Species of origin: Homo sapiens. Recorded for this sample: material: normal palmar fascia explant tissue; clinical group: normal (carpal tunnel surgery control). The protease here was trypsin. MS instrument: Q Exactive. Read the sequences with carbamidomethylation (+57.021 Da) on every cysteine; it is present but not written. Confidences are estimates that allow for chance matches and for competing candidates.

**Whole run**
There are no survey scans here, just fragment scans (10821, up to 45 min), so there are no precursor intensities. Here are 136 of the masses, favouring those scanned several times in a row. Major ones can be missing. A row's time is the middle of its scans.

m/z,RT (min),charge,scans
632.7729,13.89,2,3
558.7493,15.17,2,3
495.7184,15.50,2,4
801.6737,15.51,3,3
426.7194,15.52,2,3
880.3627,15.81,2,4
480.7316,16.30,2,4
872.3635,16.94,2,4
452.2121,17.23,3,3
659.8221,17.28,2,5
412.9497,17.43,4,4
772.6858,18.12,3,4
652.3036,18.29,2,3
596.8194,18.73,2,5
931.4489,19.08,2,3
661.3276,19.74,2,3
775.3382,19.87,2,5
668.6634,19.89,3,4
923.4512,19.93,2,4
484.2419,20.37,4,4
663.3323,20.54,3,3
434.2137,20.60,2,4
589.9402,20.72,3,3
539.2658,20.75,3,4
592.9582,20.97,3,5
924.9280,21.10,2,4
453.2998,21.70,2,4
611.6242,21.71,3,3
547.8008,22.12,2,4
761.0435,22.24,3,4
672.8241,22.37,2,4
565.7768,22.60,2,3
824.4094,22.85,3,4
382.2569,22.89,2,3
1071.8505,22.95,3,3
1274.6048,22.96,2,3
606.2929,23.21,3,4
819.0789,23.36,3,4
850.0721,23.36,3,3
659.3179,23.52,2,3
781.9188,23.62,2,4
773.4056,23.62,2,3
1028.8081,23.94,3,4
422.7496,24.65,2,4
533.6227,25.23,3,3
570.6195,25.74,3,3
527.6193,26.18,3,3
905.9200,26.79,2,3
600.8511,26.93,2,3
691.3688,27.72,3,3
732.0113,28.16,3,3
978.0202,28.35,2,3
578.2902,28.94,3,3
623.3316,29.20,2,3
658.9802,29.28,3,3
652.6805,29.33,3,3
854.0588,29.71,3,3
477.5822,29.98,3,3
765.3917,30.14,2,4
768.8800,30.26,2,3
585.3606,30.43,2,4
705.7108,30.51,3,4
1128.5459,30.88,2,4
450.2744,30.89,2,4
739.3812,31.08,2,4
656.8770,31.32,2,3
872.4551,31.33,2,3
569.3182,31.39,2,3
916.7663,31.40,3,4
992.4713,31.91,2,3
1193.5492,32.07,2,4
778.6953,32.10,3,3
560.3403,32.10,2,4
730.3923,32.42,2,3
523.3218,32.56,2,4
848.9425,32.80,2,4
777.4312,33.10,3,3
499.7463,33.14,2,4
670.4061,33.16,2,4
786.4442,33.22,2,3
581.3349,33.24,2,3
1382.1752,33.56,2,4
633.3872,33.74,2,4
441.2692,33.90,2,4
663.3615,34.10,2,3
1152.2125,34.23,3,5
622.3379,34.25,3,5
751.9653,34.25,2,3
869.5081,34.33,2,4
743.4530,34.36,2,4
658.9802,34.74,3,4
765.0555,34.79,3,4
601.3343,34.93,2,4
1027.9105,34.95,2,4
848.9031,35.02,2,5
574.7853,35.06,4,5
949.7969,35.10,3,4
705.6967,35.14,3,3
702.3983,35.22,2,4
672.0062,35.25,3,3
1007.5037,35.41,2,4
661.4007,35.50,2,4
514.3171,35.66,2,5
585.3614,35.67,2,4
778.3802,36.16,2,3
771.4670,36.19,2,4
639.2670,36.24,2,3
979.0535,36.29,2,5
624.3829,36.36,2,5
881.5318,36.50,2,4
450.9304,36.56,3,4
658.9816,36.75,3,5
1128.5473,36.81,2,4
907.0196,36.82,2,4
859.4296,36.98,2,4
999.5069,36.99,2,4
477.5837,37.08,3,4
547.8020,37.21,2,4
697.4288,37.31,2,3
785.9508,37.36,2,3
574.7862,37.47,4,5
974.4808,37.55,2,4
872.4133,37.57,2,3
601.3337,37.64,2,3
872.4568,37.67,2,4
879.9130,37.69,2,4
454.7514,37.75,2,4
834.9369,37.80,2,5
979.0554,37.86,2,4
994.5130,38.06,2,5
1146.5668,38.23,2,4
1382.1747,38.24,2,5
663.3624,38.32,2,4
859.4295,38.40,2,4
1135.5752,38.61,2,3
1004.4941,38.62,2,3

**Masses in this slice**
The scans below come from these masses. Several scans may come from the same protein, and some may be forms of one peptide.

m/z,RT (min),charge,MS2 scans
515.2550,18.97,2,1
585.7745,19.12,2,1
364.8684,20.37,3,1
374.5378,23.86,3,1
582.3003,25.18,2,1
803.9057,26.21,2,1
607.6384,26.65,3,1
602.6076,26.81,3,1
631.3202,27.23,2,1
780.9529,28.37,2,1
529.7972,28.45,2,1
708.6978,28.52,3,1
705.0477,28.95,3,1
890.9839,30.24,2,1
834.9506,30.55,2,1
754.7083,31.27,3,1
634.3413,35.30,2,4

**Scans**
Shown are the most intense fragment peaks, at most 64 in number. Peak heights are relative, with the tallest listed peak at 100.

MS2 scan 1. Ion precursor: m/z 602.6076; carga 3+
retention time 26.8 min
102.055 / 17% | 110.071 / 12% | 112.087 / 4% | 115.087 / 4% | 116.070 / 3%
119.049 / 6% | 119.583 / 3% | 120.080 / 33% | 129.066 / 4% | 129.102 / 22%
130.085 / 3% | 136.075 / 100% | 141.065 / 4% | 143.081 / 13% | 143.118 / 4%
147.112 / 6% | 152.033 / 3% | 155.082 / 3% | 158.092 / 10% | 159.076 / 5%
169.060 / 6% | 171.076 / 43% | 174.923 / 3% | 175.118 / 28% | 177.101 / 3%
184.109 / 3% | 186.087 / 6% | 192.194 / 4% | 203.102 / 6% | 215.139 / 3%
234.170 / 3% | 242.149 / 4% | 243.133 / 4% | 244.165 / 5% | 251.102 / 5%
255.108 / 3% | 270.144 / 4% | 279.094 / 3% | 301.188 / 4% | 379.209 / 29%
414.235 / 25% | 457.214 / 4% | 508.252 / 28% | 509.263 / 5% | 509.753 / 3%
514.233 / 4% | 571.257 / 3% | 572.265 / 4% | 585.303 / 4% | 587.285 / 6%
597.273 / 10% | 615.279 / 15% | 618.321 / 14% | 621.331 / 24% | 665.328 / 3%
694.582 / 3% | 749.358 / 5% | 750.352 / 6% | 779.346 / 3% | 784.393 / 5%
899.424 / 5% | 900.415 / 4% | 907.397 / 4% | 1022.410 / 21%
Leading candidate: N[+0.9840]RGQGTYEDYLEGFR
Estimated confidence: fairly confident
Protein: Myosin light chain 6B (MYL6B, P14649)
Fragment matches: [(136.075, "imm. Y"), (120.080, "imm. F"), (379.209, "y3"), (175.118, "y1"), (508.252, "y4"), (621.331, "y5"), (1022.410, "b9"), (102.055, "imm. E"), (615.279, "b6"), (158.092, "y1-NH3"), (597.273, "b6-H2O"), (186.087, "internal GQ"), (587.285, "a6"), (899.424, "y7"), (159.076, "internal GT"), (784.393, "y6"), (251.102, "internal DY-CO"), (457.214, "b4"), (112.087, "imm. R-NH3"), (514.233, "b5"), (907.397, "b8"), (141.065, "internal GT-H2O"), (243.133, "internal LE"), (215.139, "internal LE-CO"), (279.094, "internal DY"), (255.108, "b2-NH3")]

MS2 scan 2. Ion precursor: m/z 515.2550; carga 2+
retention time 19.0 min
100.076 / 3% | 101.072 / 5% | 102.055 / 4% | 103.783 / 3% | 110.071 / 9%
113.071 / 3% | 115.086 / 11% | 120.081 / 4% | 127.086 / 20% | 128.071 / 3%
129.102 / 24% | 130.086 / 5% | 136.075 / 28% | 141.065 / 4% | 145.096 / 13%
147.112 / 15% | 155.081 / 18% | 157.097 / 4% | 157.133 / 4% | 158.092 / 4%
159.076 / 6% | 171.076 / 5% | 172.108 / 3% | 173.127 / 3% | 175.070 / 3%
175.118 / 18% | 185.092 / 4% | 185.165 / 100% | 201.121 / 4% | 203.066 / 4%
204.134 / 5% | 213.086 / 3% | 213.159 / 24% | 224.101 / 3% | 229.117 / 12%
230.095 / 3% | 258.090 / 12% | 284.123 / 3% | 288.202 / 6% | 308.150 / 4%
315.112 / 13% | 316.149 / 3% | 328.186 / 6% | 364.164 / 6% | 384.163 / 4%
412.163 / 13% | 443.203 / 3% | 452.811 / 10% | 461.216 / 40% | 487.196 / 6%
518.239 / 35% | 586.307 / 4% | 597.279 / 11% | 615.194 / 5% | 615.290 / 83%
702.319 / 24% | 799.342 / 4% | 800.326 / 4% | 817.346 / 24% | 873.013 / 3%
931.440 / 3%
Leading candidate: VLDSPGPCGK
Estimated confidence: confident
Protein: Titin (TTN, Q8WZ42)
Fragment matches: [(185.165, "a2"), (615.290, "y6"), (461.216, "y4"), (518.239, "y5"), (213.159, "b2"), (702.319, "y7"), (129.102, "y1-H2O"), (817.346, "y8"), (127.086, "internal PG-CO"), (155.081, "internal PG"), (147.112, "y1"), (315.112, "internal GPC"), (412.163, "internal PGPC"), (258.090, "internal PC"), (229.117, "internal LD"), (328.186, "b3"), (364.164, "y3"), (130.086, "y1-NH3"), (204.134, "y2"), (203.066, "internal DS"), (185.092, "internal SP"), (157.097, "internal SP-CO"), (800.326, "y8-NH3"), (308.150, "y6++"), (201.121, "internal LD-CO"), (799.342, "y8-H2O"), (443.203, "y4-H2O"), (230.095, "internal PC-CO"), (316.149, "internal LDS"), (175.070, "internal DS-CO")]

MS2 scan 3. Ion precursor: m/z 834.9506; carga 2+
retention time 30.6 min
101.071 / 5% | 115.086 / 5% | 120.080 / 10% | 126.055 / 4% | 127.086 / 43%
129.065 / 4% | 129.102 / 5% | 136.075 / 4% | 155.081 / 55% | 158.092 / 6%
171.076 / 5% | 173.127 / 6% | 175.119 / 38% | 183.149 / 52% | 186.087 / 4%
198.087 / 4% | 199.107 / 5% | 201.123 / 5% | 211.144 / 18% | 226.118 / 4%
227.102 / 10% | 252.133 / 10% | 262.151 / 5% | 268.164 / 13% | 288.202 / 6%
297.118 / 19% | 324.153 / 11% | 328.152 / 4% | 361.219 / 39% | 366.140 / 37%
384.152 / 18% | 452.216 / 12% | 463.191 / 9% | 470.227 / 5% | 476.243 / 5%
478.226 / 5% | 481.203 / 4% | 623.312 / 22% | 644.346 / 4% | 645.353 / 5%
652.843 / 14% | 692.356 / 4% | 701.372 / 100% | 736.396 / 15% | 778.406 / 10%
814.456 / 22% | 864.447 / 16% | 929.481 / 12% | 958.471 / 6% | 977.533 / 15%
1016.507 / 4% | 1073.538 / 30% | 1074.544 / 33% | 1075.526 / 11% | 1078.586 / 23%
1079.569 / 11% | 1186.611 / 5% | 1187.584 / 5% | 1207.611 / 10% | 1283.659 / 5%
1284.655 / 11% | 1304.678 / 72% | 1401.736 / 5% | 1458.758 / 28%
Leading candidate: IPGPPETLQIFDVSR
Estimated confidence: confident
Protein: Titin (TTN, Q8WZ42)
Fragment matches: [(701.372, "y12++"), (1304.678, "y11"), (155.081, "internal PG"), (183.149, "a2"), (127.086, "internal PG-CO"), (361.219, "y3"), (175.119, "y1"), (1458.758, "y13"), (1078.586, "y9"), (623.312, "y5"), (211.144, "b2"), (864.447, "y7"), (977.533, "y8"), (736.396, "y6"), (652.843, "y11++"), (268.164, "b3"), (324.153, "internal PPE"), (120.080, "imm. F"), (778.406, "y14++"), (227.102, "internal PE"), (252.133, "internal PGP"), (1207.611, "y10"), (158.092, "y1-NH3"), (262.151, "y2"), (199.107, "internal PE-CO"), (476.243, "y4"), (101.071, "imm. Q"), (1401.736, "y12"), (478.226, "internal PGPPE"), (692.356, "b7")]

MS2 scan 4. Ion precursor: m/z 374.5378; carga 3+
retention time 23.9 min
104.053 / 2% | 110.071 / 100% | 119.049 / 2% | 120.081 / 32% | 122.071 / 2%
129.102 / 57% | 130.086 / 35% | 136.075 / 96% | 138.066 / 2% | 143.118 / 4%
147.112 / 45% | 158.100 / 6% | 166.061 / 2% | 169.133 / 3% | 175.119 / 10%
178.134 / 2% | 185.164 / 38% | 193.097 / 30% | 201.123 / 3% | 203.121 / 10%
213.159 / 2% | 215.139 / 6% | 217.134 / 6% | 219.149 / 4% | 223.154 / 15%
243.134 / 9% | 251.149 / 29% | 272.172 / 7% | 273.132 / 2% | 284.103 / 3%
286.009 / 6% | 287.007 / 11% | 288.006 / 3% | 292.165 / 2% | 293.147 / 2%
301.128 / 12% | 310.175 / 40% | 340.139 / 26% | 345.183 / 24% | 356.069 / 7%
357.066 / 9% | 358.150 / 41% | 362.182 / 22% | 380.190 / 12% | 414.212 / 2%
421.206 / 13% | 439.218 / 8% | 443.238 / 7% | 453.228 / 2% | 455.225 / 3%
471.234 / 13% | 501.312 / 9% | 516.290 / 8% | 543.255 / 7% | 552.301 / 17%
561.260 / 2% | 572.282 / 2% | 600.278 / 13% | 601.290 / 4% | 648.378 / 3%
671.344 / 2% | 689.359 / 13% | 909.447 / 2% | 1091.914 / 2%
Leading candidate: VIGYHLEYK
Estimated confidence: confident
Protein: Titin (TTN, Q8WZ42)
Fragment matches: [(110.071, "imm. H"), (136.075, "imm. Y"), (129.102, "y1-H2O"), (147.112, "y1"), (358.150, "internal GYH"), (310.175, "y2"), (185.164, "a2"), (130.086, "y1-NH3"), (251.149, "internal HL"), (345.183, "y5++"), (362.182, "internal HLE-H2O"), (552.301, "y4"), (223.154, "internal HL-CO"), (421.206, "y3-H2O"), (689.359, "y5"), (471.234, "internal IGYH"), (301.128, "internal YH"), (380.190, "internal HLE"), (243.134, "internal LE"), (439.218, "y3"), (543.255, "internal YHLE"), (215.139, "internal LE-CO"), (455.225, "y7++"), (273.132, "internal YH-CO"), (213.159, "b2"), (292.165, "y2-H2O"), (909.447, "y7"), (414.212, "internal YHL"), (671.344, "y5-H2O"), (293.147, "y2-NH3")]

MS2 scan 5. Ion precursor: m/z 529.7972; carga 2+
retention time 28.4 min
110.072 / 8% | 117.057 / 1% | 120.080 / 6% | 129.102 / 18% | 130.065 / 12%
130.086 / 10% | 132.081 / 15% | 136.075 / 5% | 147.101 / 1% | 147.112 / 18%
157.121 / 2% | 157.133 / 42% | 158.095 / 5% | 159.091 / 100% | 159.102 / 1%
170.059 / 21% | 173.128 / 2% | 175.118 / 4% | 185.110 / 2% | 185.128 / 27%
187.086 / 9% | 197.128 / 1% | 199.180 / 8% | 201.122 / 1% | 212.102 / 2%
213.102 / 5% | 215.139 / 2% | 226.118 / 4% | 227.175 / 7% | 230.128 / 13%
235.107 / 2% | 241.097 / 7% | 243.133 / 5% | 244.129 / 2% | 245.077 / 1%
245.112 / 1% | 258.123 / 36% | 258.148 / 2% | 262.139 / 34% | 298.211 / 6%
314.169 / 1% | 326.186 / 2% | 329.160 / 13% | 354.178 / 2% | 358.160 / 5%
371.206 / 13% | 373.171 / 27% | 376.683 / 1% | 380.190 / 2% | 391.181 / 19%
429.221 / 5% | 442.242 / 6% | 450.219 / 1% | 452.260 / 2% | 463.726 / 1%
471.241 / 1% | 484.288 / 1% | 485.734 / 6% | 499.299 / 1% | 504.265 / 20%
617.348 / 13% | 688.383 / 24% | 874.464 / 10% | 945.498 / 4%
Leading candidate: LAWALIEDK
Estimated confidence: confident
Protein: Titin (TTN, Q8WZ42)
Fragment matches: [(159.091, "imm. W"), (157.133, "a2"), (258.123, "internal AW"), (262.139, "y2"), (185.128, "b2"), (373.171, "y3-H2O"), (688.383, "y6"), (504.265, "y4"), (391.181, "y3"), (147.112, "y1"), (129.102, "y1-H2O"), (617.348, "y5"), (230.128, "internal AW-CO"), (329.160, "internal AWA"), (371.206, "b3"), (130.086, "y1-NH3"), (874.464, "y7"), (199.180, "internal LI-CO"), (227.175, "internal LI"), (298.211, "internal ALI"), (442.242, "b4"), (358.160, "internal IED"), (243.133, "internal IE"), (429.221, "y7-NH3++"), (945.498, "y8"), (215.139, "internal IE-CO"), (244.129, "y2-H2O"), (471.241, "internal LIED"), (245.077, "internal ED"), (484.288, "internal WALI"), (245.112, "y2-NH3")]

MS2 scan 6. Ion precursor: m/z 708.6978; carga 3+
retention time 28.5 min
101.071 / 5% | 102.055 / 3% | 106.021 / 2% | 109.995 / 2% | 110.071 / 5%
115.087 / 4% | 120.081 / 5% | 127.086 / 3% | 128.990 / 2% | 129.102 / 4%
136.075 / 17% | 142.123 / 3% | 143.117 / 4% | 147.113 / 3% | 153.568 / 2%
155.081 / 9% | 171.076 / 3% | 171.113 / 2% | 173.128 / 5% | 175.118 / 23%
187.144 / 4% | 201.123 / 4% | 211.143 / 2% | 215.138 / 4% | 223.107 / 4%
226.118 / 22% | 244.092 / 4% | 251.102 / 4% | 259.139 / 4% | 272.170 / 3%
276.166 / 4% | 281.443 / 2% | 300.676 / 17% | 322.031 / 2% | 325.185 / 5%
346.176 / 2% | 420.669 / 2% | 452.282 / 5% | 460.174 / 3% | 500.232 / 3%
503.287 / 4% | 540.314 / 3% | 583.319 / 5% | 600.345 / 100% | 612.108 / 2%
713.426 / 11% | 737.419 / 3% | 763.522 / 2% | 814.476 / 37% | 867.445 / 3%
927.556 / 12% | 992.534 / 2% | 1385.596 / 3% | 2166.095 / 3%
Leading candidate: YSIENTDSSSLLTIPQVTR
Estimated confidence: fairly confident
Protein: Titin (TTN, Q8WZ42)
Fragment matches: [(600.345, "y5"), (814.476, "y7"), (175.118, "y1"), (226.118, "internal PQ"), (300.676, "y5++"), (136.075, "imm. Y"), (927.556, "y8"), (713.426, "y6"), (325.185, "internal PQV"), (583.319, "y5-NH3"), (101.071, "imm. Q"), (173.128, "internal SI-CO"), (503.287, "y4"), (251.102, "b2"), (201.123, "internal SI"), (244.092, "internal EN"), (223.107, "a2"), (187.144, "internal LT-CO"), (276.166, "y2"), (215.138, "internal LT"), (259.139, "y2-NH3"), (102.055, "imm. E"), (346.176, "b3-H2O"), (211.143, "internal IP")]

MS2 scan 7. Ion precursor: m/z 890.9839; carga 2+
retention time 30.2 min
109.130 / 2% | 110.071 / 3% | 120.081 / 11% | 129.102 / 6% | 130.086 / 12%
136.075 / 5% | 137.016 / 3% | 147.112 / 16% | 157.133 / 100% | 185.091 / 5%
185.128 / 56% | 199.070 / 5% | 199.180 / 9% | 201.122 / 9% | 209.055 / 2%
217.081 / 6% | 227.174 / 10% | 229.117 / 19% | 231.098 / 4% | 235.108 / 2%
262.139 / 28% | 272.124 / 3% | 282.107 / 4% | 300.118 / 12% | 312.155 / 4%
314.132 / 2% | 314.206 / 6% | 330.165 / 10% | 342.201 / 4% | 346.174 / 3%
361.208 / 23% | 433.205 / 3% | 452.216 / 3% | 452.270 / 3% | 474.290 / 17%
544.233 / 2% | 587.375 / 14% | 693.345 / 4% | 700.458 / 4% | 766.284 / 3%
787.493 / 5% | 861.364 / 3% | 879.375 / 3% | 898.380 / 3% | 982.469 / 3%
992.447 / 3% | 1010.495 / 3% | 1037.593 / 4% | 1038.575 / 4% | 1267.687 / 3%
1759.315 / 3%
Leading candidate: AIIDTTESYSLLIVDK
Estimated confidence: confident
Protein: Titin (TTN, Q8WZ42)
Fragment matches: [(157.133, "a2"), (185.128, "b2"), (262.139, "y2"), (361.208, "y3"), (229.117, "internal ID"), (474.290, "y4"), (147.112, "y1"), (587.375, "y5"), (130.086, "y1-NH3"), (227.174, "internal II"), (330.165, "internal IDT"), (199.180, "internal II-CO"), (201.122, "internal SL"), (129.102, "y1-H2O"), (314.206, "internal SLL"), (217.081, "internal DT"), (787.493, "y7"), (136.075, "imm. Y"), (199.070, "internal DT-H2O"), (1037.593, "y9"), (342.201, "internal IID"), (231.098, "internal TE"), (700.458, "y6"), (312.155, "internal IDT-H2O"), (1267.687, "y11")]

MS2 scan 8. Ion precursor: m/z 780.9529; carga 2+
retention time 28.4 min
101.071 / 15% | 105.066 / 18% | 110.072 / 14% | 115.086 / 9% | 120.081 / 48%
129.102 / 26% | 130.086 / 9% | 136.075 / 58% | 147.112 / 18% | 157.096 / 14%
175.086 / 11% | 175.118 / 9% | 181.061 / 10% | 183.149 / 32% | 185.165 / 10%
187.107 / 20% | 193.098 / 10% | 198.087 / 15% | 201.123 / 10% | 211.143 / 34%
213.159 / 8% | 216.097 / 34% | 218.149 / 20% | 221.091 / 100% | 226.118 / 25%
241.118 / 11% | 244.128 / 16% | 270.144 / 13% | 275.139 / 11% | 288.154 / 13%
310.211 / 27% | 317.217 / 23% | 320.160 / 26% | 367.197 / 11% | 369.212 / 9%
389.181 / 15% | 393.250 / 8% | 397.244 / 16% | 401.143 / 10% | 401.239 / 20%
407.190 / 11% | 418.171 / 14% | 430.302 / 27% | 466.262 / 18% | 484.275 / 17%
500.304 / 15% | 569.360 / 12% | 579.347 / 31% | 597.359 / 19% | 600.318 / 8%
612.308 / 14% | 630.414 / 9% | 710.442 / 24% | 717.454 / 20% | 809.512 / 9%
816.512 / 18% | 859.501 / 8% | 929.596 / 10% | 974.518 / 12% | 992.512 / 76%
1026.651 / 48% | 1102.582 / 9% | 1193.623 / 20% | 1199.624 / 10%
Leading candidate: YGVSQPLVSSIIVAK
Estimated confidence: confident
Protein: Titin (TTN, Q8WZ42)
Fragment matches: [(221.091, "b2"), (136.075, "imm. Y"), (1026.651, "y10"), (310.211, "internal PLV"), (430.302, "y4"), (320.160, "b3"), (129.102, "y1-H2O"), (226.118, "internal GVS-H2O"), (317.217, "y3"), (717.454, "y7"), (218.149, "y2"), (401.239, "internal SSII"), (597.359, "internal PLVSSI"), (147.112, "y1"), (816.512, "y8"), (484.275, "internal PLVSS"), (397.244, "internal PLVS"), (244.128, "internal GVS"), (101.071, "imm. Q"), (389.181, "b4-H2O"), (270.144, "internal SSI-H2O"), (288.154, "internal SSI"), (407.190, "b4"), (201.123, "y2-NH3"), (929.596, "y9"), (193.098, "a2"), (130.086, "y1-NH3"), (630.414, "y6")]

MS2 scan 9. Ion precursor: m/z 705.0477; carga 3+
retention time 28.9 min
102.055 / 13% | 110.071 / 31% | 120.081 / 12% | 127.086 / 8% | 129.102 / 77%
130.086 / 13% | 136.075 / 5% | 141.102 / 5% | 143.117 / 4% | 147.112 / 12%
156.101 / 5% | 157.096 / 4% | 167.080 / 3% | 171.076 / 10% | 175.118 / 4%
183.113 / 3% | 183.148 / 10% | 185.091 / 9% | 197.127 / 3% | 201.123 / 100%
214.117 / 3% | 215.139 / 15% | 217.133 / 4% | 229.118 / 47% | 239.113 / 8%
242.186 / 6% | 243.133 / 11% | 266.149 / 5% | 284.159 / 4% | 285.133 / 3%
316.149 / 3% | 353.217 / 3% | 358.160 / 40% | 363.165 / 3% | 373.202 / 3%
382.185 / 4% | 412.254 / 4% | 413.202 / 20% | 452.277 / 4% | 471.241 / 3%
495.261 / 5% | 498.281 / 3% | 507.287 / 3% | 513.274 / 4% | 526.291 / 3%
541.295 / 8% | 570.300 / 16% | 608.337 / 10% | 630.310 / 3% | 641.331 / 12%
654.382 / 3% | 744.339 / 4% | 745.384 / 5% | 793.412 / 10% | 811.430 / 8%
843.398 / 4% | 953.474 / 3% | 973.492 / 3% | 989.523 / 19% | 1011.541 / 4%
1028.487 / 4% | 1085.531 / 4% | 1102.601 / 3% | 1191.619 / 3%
Leading candidate: DIEIKPSVELPFHTFNVK
Estimated confidence: confident
Protein: Titin (TTN, Q8WZ42)
Fragment matches: [(201.123, "a2"), (129.102, "y1-H2O"), (229.118, "b2"), (358.160, "b3"), (110.071, "imm. H"), (413.202, "internal PSVE"), (989.523, "y8"), (215.139, "internal IE-CO"), (130.086, "y1-NH3"), (102.055, "imm. E"), (120.081, "imm. F"), (147.112, "y1"), (243.133, "internal IE"), (608.337, "y5"), (185.091, "internal PS"), (239.113, "internal HT"), (242.186, "internal IK"), (266.149, "internal PSV-H2O"), (495.261, "y8++"), (412.254, "internal KPSV"), (744.339, "internal PFHTFN"), (284.159, "internal PSV"), (382.185, "internal PFH"), (1011.541, "b9"), (157.096, "internal PS-CO"), (373.202, "y6++"), (363.165, "internal TFN"), (167.080, "internal PS-H2O"), (316.149, "internal SVE"), (214.117, "internal NV"), (471.241, "b4"), (507.287, "y4"), (285.133, "internal FH"), (1102.601, "y9")]

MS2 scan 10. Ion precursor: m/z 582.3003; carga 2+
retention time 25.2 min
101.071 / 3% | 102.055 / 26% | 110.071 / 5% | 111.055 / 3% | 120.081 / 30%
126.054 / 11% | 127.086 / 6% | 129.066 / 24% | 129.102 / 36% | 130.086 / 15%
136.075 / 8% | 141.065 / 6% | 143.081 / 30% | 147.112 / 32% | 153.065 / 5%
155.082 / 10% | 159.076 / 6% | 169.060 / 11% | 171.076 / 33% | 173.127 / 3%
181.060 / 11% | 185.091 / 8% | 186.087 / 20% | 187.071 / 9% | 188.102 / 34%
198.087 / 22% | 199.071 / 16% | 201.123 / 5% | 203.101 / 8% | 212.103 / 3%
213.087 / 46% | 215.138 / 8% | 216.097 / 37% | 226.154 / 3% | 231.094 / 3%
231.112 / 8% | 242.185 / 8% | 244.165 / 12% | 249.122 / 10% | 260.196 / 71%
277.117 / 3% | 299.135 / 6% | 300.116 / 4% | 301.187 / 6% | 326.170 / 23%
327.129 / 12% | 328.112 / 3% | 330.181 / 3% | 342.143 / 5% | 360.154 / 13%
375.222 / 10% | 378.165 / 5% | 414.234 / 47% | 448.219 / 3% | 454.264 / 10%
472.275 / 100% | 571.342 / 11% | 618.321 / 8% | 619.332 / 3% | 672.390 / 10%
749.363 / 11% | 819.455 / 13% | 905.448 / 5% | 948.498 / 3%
Leading candidate: NTEFTVPDLK
Estimated confidence: confident
Protein: Titin (TTN, Q8WZ42)
Fragment matches: [(472.275, "y4"), (260.196, "y2"), (213.087, "internal PD"), (216.097, "b2"), (129.102, "y1-H2O"), (188.102, "a2"), (147.112, "y1"), (120.081, "imm. F"), (102.055, "imm. E"), (326.170, "internal PDL"), (198.087, "b2-H2O"), (199.071, "b2-NH3"), (130.086, "y1-NH3"), (819.455, "y7"), (360.154, "internal TEF-H2O"), (327.129, "b3-H2O"), (571.342, "y5"), (375.222, "y3"), (454.264, "y4-H2O"), (672.390, "y6"), (249.122, "internal FT"), (231.112, "internal FT-H2O"), (185.091, "internal PD-CO"), (242.185, "y2-H2O"), (378.165, "internal TEF"), (201.123, "internal TV"), (948.498, "y8"), (173.127, "internal TV-CO"), (328.112, "b3-NH3"), (277.117, "internal EF")]

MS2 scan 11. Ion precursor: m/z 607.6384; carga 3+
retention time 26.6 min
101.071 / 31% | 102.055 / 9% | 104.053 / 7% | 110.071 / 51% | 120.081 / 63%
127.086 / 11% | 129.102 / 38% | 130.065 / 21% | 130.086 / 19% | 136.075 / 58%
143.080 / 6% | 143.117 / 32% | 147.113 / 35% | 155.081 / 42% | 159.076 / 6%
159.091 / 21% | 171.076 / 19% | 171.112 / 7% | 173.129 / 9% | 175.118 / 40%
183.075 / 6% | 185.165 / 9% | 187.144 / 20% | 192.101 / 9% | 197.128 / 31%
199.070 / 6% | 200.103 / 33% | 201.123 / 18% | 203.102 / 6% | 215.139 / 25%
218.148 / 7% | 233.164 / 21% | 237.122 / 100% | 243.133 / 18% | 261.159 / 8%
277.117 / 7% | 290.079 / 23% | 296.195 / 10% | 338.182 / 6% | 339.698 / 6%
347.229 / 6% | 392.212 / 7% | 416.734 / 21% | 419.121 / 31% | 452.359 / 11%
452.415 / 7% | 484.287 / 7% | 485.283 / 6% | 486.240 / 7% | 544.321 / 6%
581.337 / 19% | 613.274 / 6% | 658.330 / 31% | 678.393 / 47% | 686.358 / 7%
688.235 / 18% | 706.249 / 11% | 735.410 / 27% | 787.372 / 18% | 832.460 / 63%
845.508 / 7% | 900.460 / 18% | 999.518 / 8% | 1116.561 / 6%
Leading candidate: CEEWTIAVPGPPHSLK
Estimated confidence: confident
Protein: Myomesin-1 (MYOM1, P52179)
Fragment matches: [(832.460, "y8"), (110.071, "imm. H"), (678.393, "y6"), (129.102, "y1-H2O"), (147.113, "y1"), (419.121, "b3"), (735.410, "y7"), (290.079, "b2"), (159.091, "imm. W"), (416.734, "y8++"), (130.086, "y1-NH3"), (581.337, "y5"), (688.235, "b5-H2O"), (706.249, "b5"), (102.055, "imm. E"), (486.240, "internal PGPPH"), (484.287, "y4"), (338.182, "internal HSL"), (339.698, "y6++"), (347.229, "y3")]

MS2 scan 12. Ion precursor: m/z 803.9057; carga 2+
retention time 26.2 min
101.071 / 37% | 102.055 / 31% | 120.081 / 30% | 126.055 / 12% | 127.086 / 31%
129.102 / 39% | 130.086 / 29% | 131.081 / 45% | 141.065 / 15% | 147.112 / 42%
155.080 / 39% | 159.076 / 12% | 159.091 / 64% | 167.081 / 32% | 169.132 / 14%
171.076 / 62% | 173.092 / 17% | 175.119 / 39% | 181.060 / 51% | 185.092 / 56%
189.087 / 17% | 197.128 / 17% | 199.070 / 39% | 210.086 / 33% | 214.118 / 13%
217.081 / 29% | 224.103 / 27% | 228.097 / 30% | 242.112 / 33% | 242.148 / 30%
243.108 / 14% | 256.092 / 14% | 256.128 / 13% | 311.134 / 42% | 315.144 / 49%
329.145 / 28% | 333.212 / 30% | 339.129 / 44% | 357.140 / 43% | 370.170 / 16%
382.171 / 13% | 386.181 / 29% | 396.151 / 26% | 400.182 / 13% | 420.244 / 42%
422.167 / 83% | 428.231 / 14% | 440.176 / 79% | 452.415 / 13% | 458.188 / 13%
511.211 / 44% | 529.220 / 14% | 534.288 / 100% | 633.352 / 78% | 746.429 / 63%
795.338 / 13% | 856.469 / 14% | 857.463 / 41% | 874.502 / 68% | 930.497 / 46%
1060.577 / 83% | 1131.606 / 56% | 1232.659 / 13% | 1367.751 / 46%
Leading candidate: ESGTTAWQLVNSSVK
Estimated confidence: confident
Protein: Titin (TTN, Q8WZ42)
Fragment matches: [(534.288, "y5"), (1060.577, "y9"), (633.352, "y6"), (874.502, "y8"), (159.091, "imm. W"), (1131.606, "y10"), (315.144, "internal WQ"), (131.081, "internal GT-CO"), (357.140, "b4-H2O"), (420.244, "y4"), (147.112, "y1"), (857.463, "y8-NH3"), (199.070, "b2-H2O"), (155.080, "internal TA-H2O"), (129.102, "y1-H2O"), (101.071, "imm. Q"), (102.055, "a1"), (333.212, "y3"), (242.148, "internal QL"), (130.086, "y1-NH3"), (386.181, "internal AWQ"), (217.081, "b2"), (189.087, "a2"), (173.092, "internal TA"), (141.065, "internal GT-H2O"), (529.220, "b6-H2O"), (256.092, "b3-H2O"), (428.231, "internal WQL"), (1232.659, "y11"), (458.188, "b5-H2O"), (214.118, "internal VN"), (159.076, "internal GT")]

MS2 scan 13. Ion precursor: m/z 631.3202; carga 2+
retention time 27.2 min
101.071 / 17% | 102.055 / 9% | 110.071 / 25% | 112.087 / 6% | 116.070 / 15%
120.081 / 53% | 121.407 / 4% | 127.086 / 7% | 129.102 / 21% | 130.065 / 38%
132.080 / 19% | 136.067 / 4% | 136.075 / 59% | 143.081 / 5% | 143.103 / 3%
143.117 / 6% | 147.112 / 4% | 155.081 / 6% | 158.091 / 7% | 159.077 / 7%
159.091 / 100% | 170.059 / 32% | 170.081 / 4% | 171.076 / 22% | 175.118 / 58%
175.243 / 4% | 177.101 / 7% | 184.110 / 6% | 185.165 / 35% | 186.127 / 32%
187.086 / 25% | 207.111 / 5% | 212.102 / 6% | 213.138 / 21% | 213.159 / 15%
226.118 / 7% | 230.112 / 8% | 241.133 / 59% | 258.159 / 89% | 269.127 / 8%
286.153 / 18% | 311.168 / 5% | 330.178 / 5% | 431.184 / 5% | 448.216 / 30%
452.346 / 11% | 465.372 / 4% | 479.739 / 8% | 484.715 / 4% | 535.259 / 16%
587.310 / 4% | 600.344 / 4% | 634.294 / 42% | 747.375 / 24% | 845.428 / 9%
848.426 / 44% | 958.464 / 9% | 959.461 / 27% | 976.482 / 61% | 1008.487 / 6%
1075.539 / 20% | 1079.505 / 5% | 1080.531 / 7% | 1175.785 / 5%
Leading candidate: WVQTLWSGER
Estimated confidence: confident
Protein: Myomesin-1 (MYOM1, P52179)
Fragment matches: [(159.091, "imm. W"), (258.159, "a2"), (976.482, "y8"), (175.118, "y1"), (848.426, "y7"), (634.294, "y5"), (448.216, "y4"), (959.461, "y8-NH3"), (747.375, "y6"), (1075.539, "y9"), (286.153, "b2"), (101.071, "imm. Q"), (102.055, "imm. E"), (958.464, "b8"), (479.739, "y8-H2O++"), (230.112, "internal QT"), (158.091, "y1-NH3"), (112.087, "imm. R-NH3"), (212.102, "internal QT-H2O"), (431.184, "y4-NH3")]

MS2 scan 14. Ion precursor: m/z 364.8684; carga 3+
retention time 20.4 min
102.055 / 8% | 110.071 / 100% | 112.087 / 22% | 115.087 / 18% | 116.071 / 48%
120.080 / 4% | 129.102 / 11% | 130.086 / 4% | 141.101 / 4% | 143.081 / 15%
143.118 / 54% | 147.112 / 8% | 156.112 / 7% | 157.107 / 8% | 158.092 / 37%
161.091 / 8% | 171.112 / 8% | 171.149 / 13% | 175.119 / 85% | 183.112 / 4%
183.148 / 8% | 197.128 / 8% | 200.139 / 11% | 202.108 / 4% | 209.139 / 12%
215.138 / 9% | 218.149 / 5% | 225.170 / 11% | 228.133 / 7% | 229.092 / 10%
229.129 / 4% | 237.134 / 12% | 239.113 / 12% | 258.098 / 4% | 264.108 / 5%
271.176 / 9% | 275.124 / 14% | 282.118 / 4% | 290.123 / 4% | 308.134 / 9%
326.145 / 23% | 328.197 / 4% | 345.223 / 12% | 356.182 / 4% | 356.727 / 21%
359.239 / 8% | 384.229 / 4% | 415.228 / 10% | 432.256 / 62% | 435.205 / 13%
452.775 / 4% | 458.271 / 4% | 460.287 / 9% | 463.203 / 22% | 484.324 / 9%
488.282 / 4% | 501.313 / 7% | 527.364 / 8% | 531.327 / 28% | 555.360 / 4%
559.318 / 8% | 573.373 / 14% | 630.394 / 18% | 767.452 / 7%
Leading candidate: STHHVVSGLR
Estimated confidence: confident
Protein: Titin (TTN, Q8WZ42)
Fragment matches: [(110.071, "imm. H"), (175.119, "y1"), (432.256, "y4"), (143.118, "internal GL-CO"), (158.092, "y1-NH3"), (531.327, "y5"), (326.145, "b3"), (112.087, "imm. R-NH3"), (463.203, "b4"), (630.394, "y6"), (275.124, "internal HH"), (237.134, "internal HV"), (209.139, "internal HV-CO"), (239.113, "internal TH"), (345.223, "y3"), (415.228, "y4-NH3"), (308.134, "b3-H2O"), (271.176, "y2-NH3"), (171.112, "internal GL"), (161.091, "a2"), (157.107, "y1-H2O"), (767.452, "y7"), (384.229, "y7++"), (328.197, "y3-NH3")]

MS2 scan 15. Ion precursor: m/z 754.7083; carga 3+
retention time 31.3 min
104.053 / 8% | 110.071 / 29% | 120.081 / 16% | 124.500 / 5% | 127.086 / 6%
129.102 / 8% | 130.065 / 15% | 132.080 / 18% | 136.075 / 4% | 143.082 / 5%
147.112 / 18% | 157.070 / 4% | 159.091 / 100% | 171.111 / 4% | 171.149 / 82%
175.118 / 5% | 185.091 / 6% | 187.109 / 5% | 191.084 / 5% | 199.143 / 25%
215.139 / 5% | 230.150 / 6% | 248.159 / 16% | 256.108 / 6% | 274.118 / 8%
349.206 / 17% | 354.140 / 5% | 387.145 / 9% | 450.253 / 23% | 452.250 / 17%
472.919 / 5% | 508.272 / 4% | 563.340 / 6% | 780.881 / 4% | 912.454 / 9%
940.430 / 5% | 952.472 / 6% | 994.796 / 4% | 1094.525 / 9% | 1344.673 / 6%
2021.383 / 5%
Leading candidate: VVWSMVSEHLEECIITTTK
Estimated confidence: confident
Protein: Titin (TTN, Q8WZ42)
Fragment matches: [(159.091, "imm. W"), (171.149, "a2"), (110.071, "imm. H"), (199.143, "b2"), (450.253, "y4"), (147.112, "y1"), (349.206, "y3"), (248.159, "y2"), (1094.525, "y9"), (129.102, "y1-H2O"), (104.053, "imm. M"), (274.118, "internal WS"), (230.150, "y2-H2O"), (563.340, "y5"), (1344.673, "y11"), (256.108, "internal WS-H2O"), (187.109, "internal VS"), (215.139, "internal IT"), (354.140, "internal SEH"), (780.881, "y13++")]

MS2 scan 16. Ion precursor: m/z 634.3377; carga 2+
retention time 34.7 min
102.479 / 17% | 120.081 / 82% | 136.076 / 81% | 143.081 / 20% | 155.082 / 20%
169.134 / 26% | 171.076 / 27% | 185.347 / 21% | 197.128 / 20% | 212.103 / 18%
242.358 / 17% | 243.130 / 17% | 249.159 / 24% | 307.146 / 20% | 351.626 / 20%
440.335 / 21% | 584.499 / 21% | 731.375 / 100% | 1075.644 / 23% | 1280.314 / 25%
Leading candidate: no peptide assigned

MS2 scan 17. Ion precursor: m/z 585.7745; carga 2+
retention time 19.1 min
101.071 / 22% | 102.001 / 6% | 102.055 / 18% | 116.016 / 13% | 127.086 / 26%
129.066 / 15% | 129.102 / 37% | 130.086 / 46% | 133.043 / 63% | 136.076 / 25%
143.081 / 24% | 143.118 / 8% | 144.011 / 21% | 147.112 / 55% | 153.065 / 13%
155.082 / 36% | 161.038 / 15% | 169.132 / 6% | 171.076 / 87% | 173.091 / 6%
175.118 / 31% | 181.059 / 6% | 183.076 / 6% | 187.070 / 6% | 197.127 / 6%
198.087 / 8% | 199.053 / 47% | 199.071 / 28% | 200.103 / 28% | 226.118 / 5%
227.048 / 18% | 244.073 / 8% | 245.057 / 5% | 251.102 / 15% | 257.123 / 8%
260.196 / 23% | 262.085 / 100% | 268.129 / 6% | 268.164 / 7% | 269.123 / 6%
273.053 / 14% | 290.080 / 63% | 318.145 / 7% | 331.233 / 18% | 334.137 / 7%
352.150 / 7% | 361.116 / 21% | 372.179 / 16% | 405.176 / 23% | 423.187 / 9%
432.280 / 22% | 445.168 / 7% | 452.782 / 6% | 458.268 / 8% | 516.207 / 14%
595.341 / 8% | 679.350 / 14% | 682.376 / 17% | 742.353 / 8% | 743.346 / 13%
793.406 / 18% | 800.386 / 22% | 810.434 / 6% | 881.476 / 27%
Leading candidate: CEAQSYTAIK
Estimated confidence: confident
Protein: Titin (TTN, Q8WZ42)
Fragment matches: [(262.085, "a2"), (290.080, "b2"), (133.043, "a1"), (147.112, "y1"), (130.086, "y1-NH3"), (129.102, "y1-H2O"), (881.476, "y8"), (136.076, "imm. Y"), (260.196, "y2"), (432.280, "y4"), (101.071, "imm. Q"), (361.116, "b3"), (102.055, "imm. E"), (793.406, "y7-NH3"), (331.233, "y3"), (682.376, "y6"), (423.187, "internal SYTA"), (595.341, "y5"), (334.137, "internal SYT-H2O"), (352.150, "internal SYT"), (810.434, "y7")]

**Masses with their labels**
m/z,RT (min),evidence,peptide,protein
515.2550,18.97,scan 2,VLDSPGPCGK,TTN
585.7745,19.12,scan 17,CEAQSYTAIK,TTN
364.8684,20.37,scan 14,STHHVVSGLR,TTN
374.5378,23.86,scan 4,VIGYHLEYK,TTN
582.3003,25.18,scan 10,NTEFTVPDLK,TTN
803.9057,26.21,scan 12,ESGTTAWQLVNSSVK,TTN
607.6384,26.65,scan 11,CEEWTIAVPGPPHSLK,MYOM1
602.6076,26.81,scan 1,N[+0.9840]RGQGTYEDYLEGFR,MYL6B
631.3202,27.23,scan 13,WVQTLWSGER,MYOM1
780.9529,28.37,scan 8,YGVSQPLVSSIIVAK,TTN
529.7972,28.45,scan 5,LAWALIEDK,TTN
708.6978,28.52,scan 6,YSIENTDSSSLLTIPQVTR,TTN
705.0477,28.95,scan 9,DIEIKPSVELPFHTFNVK,TTN
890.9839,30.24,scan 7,AIIDTTESYSLLIVDK,TTN
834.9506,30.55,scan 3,IPGPPETLQIFDVSR,TTN
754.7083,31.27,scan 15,VVWSMVSEHLEECIITTTK,TTN
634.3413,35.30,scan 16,unknown,-

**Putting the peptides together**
- Scans 2, 3, 4, 5, 6, 7, 8, 9, 10, 12, 14, 15 and 17: 13 peptides of Titin (TTN, Q8WZ42). These scans cover residues 26317-26334, 26545-26553, 27356-27365, 27938-27956, 28245-28263, 28664-28678, 29024-29042, 29709-29723, 30064-30073, 30326-30335, 30418-30433 and 30858-30872 of its 34350 residues.
- Scans 11 and 13: 2 peptides of Myomesin-1 (MYOM1, P52179). These scans cover residues 455-464 and 1031-1046 of its 1685 residues.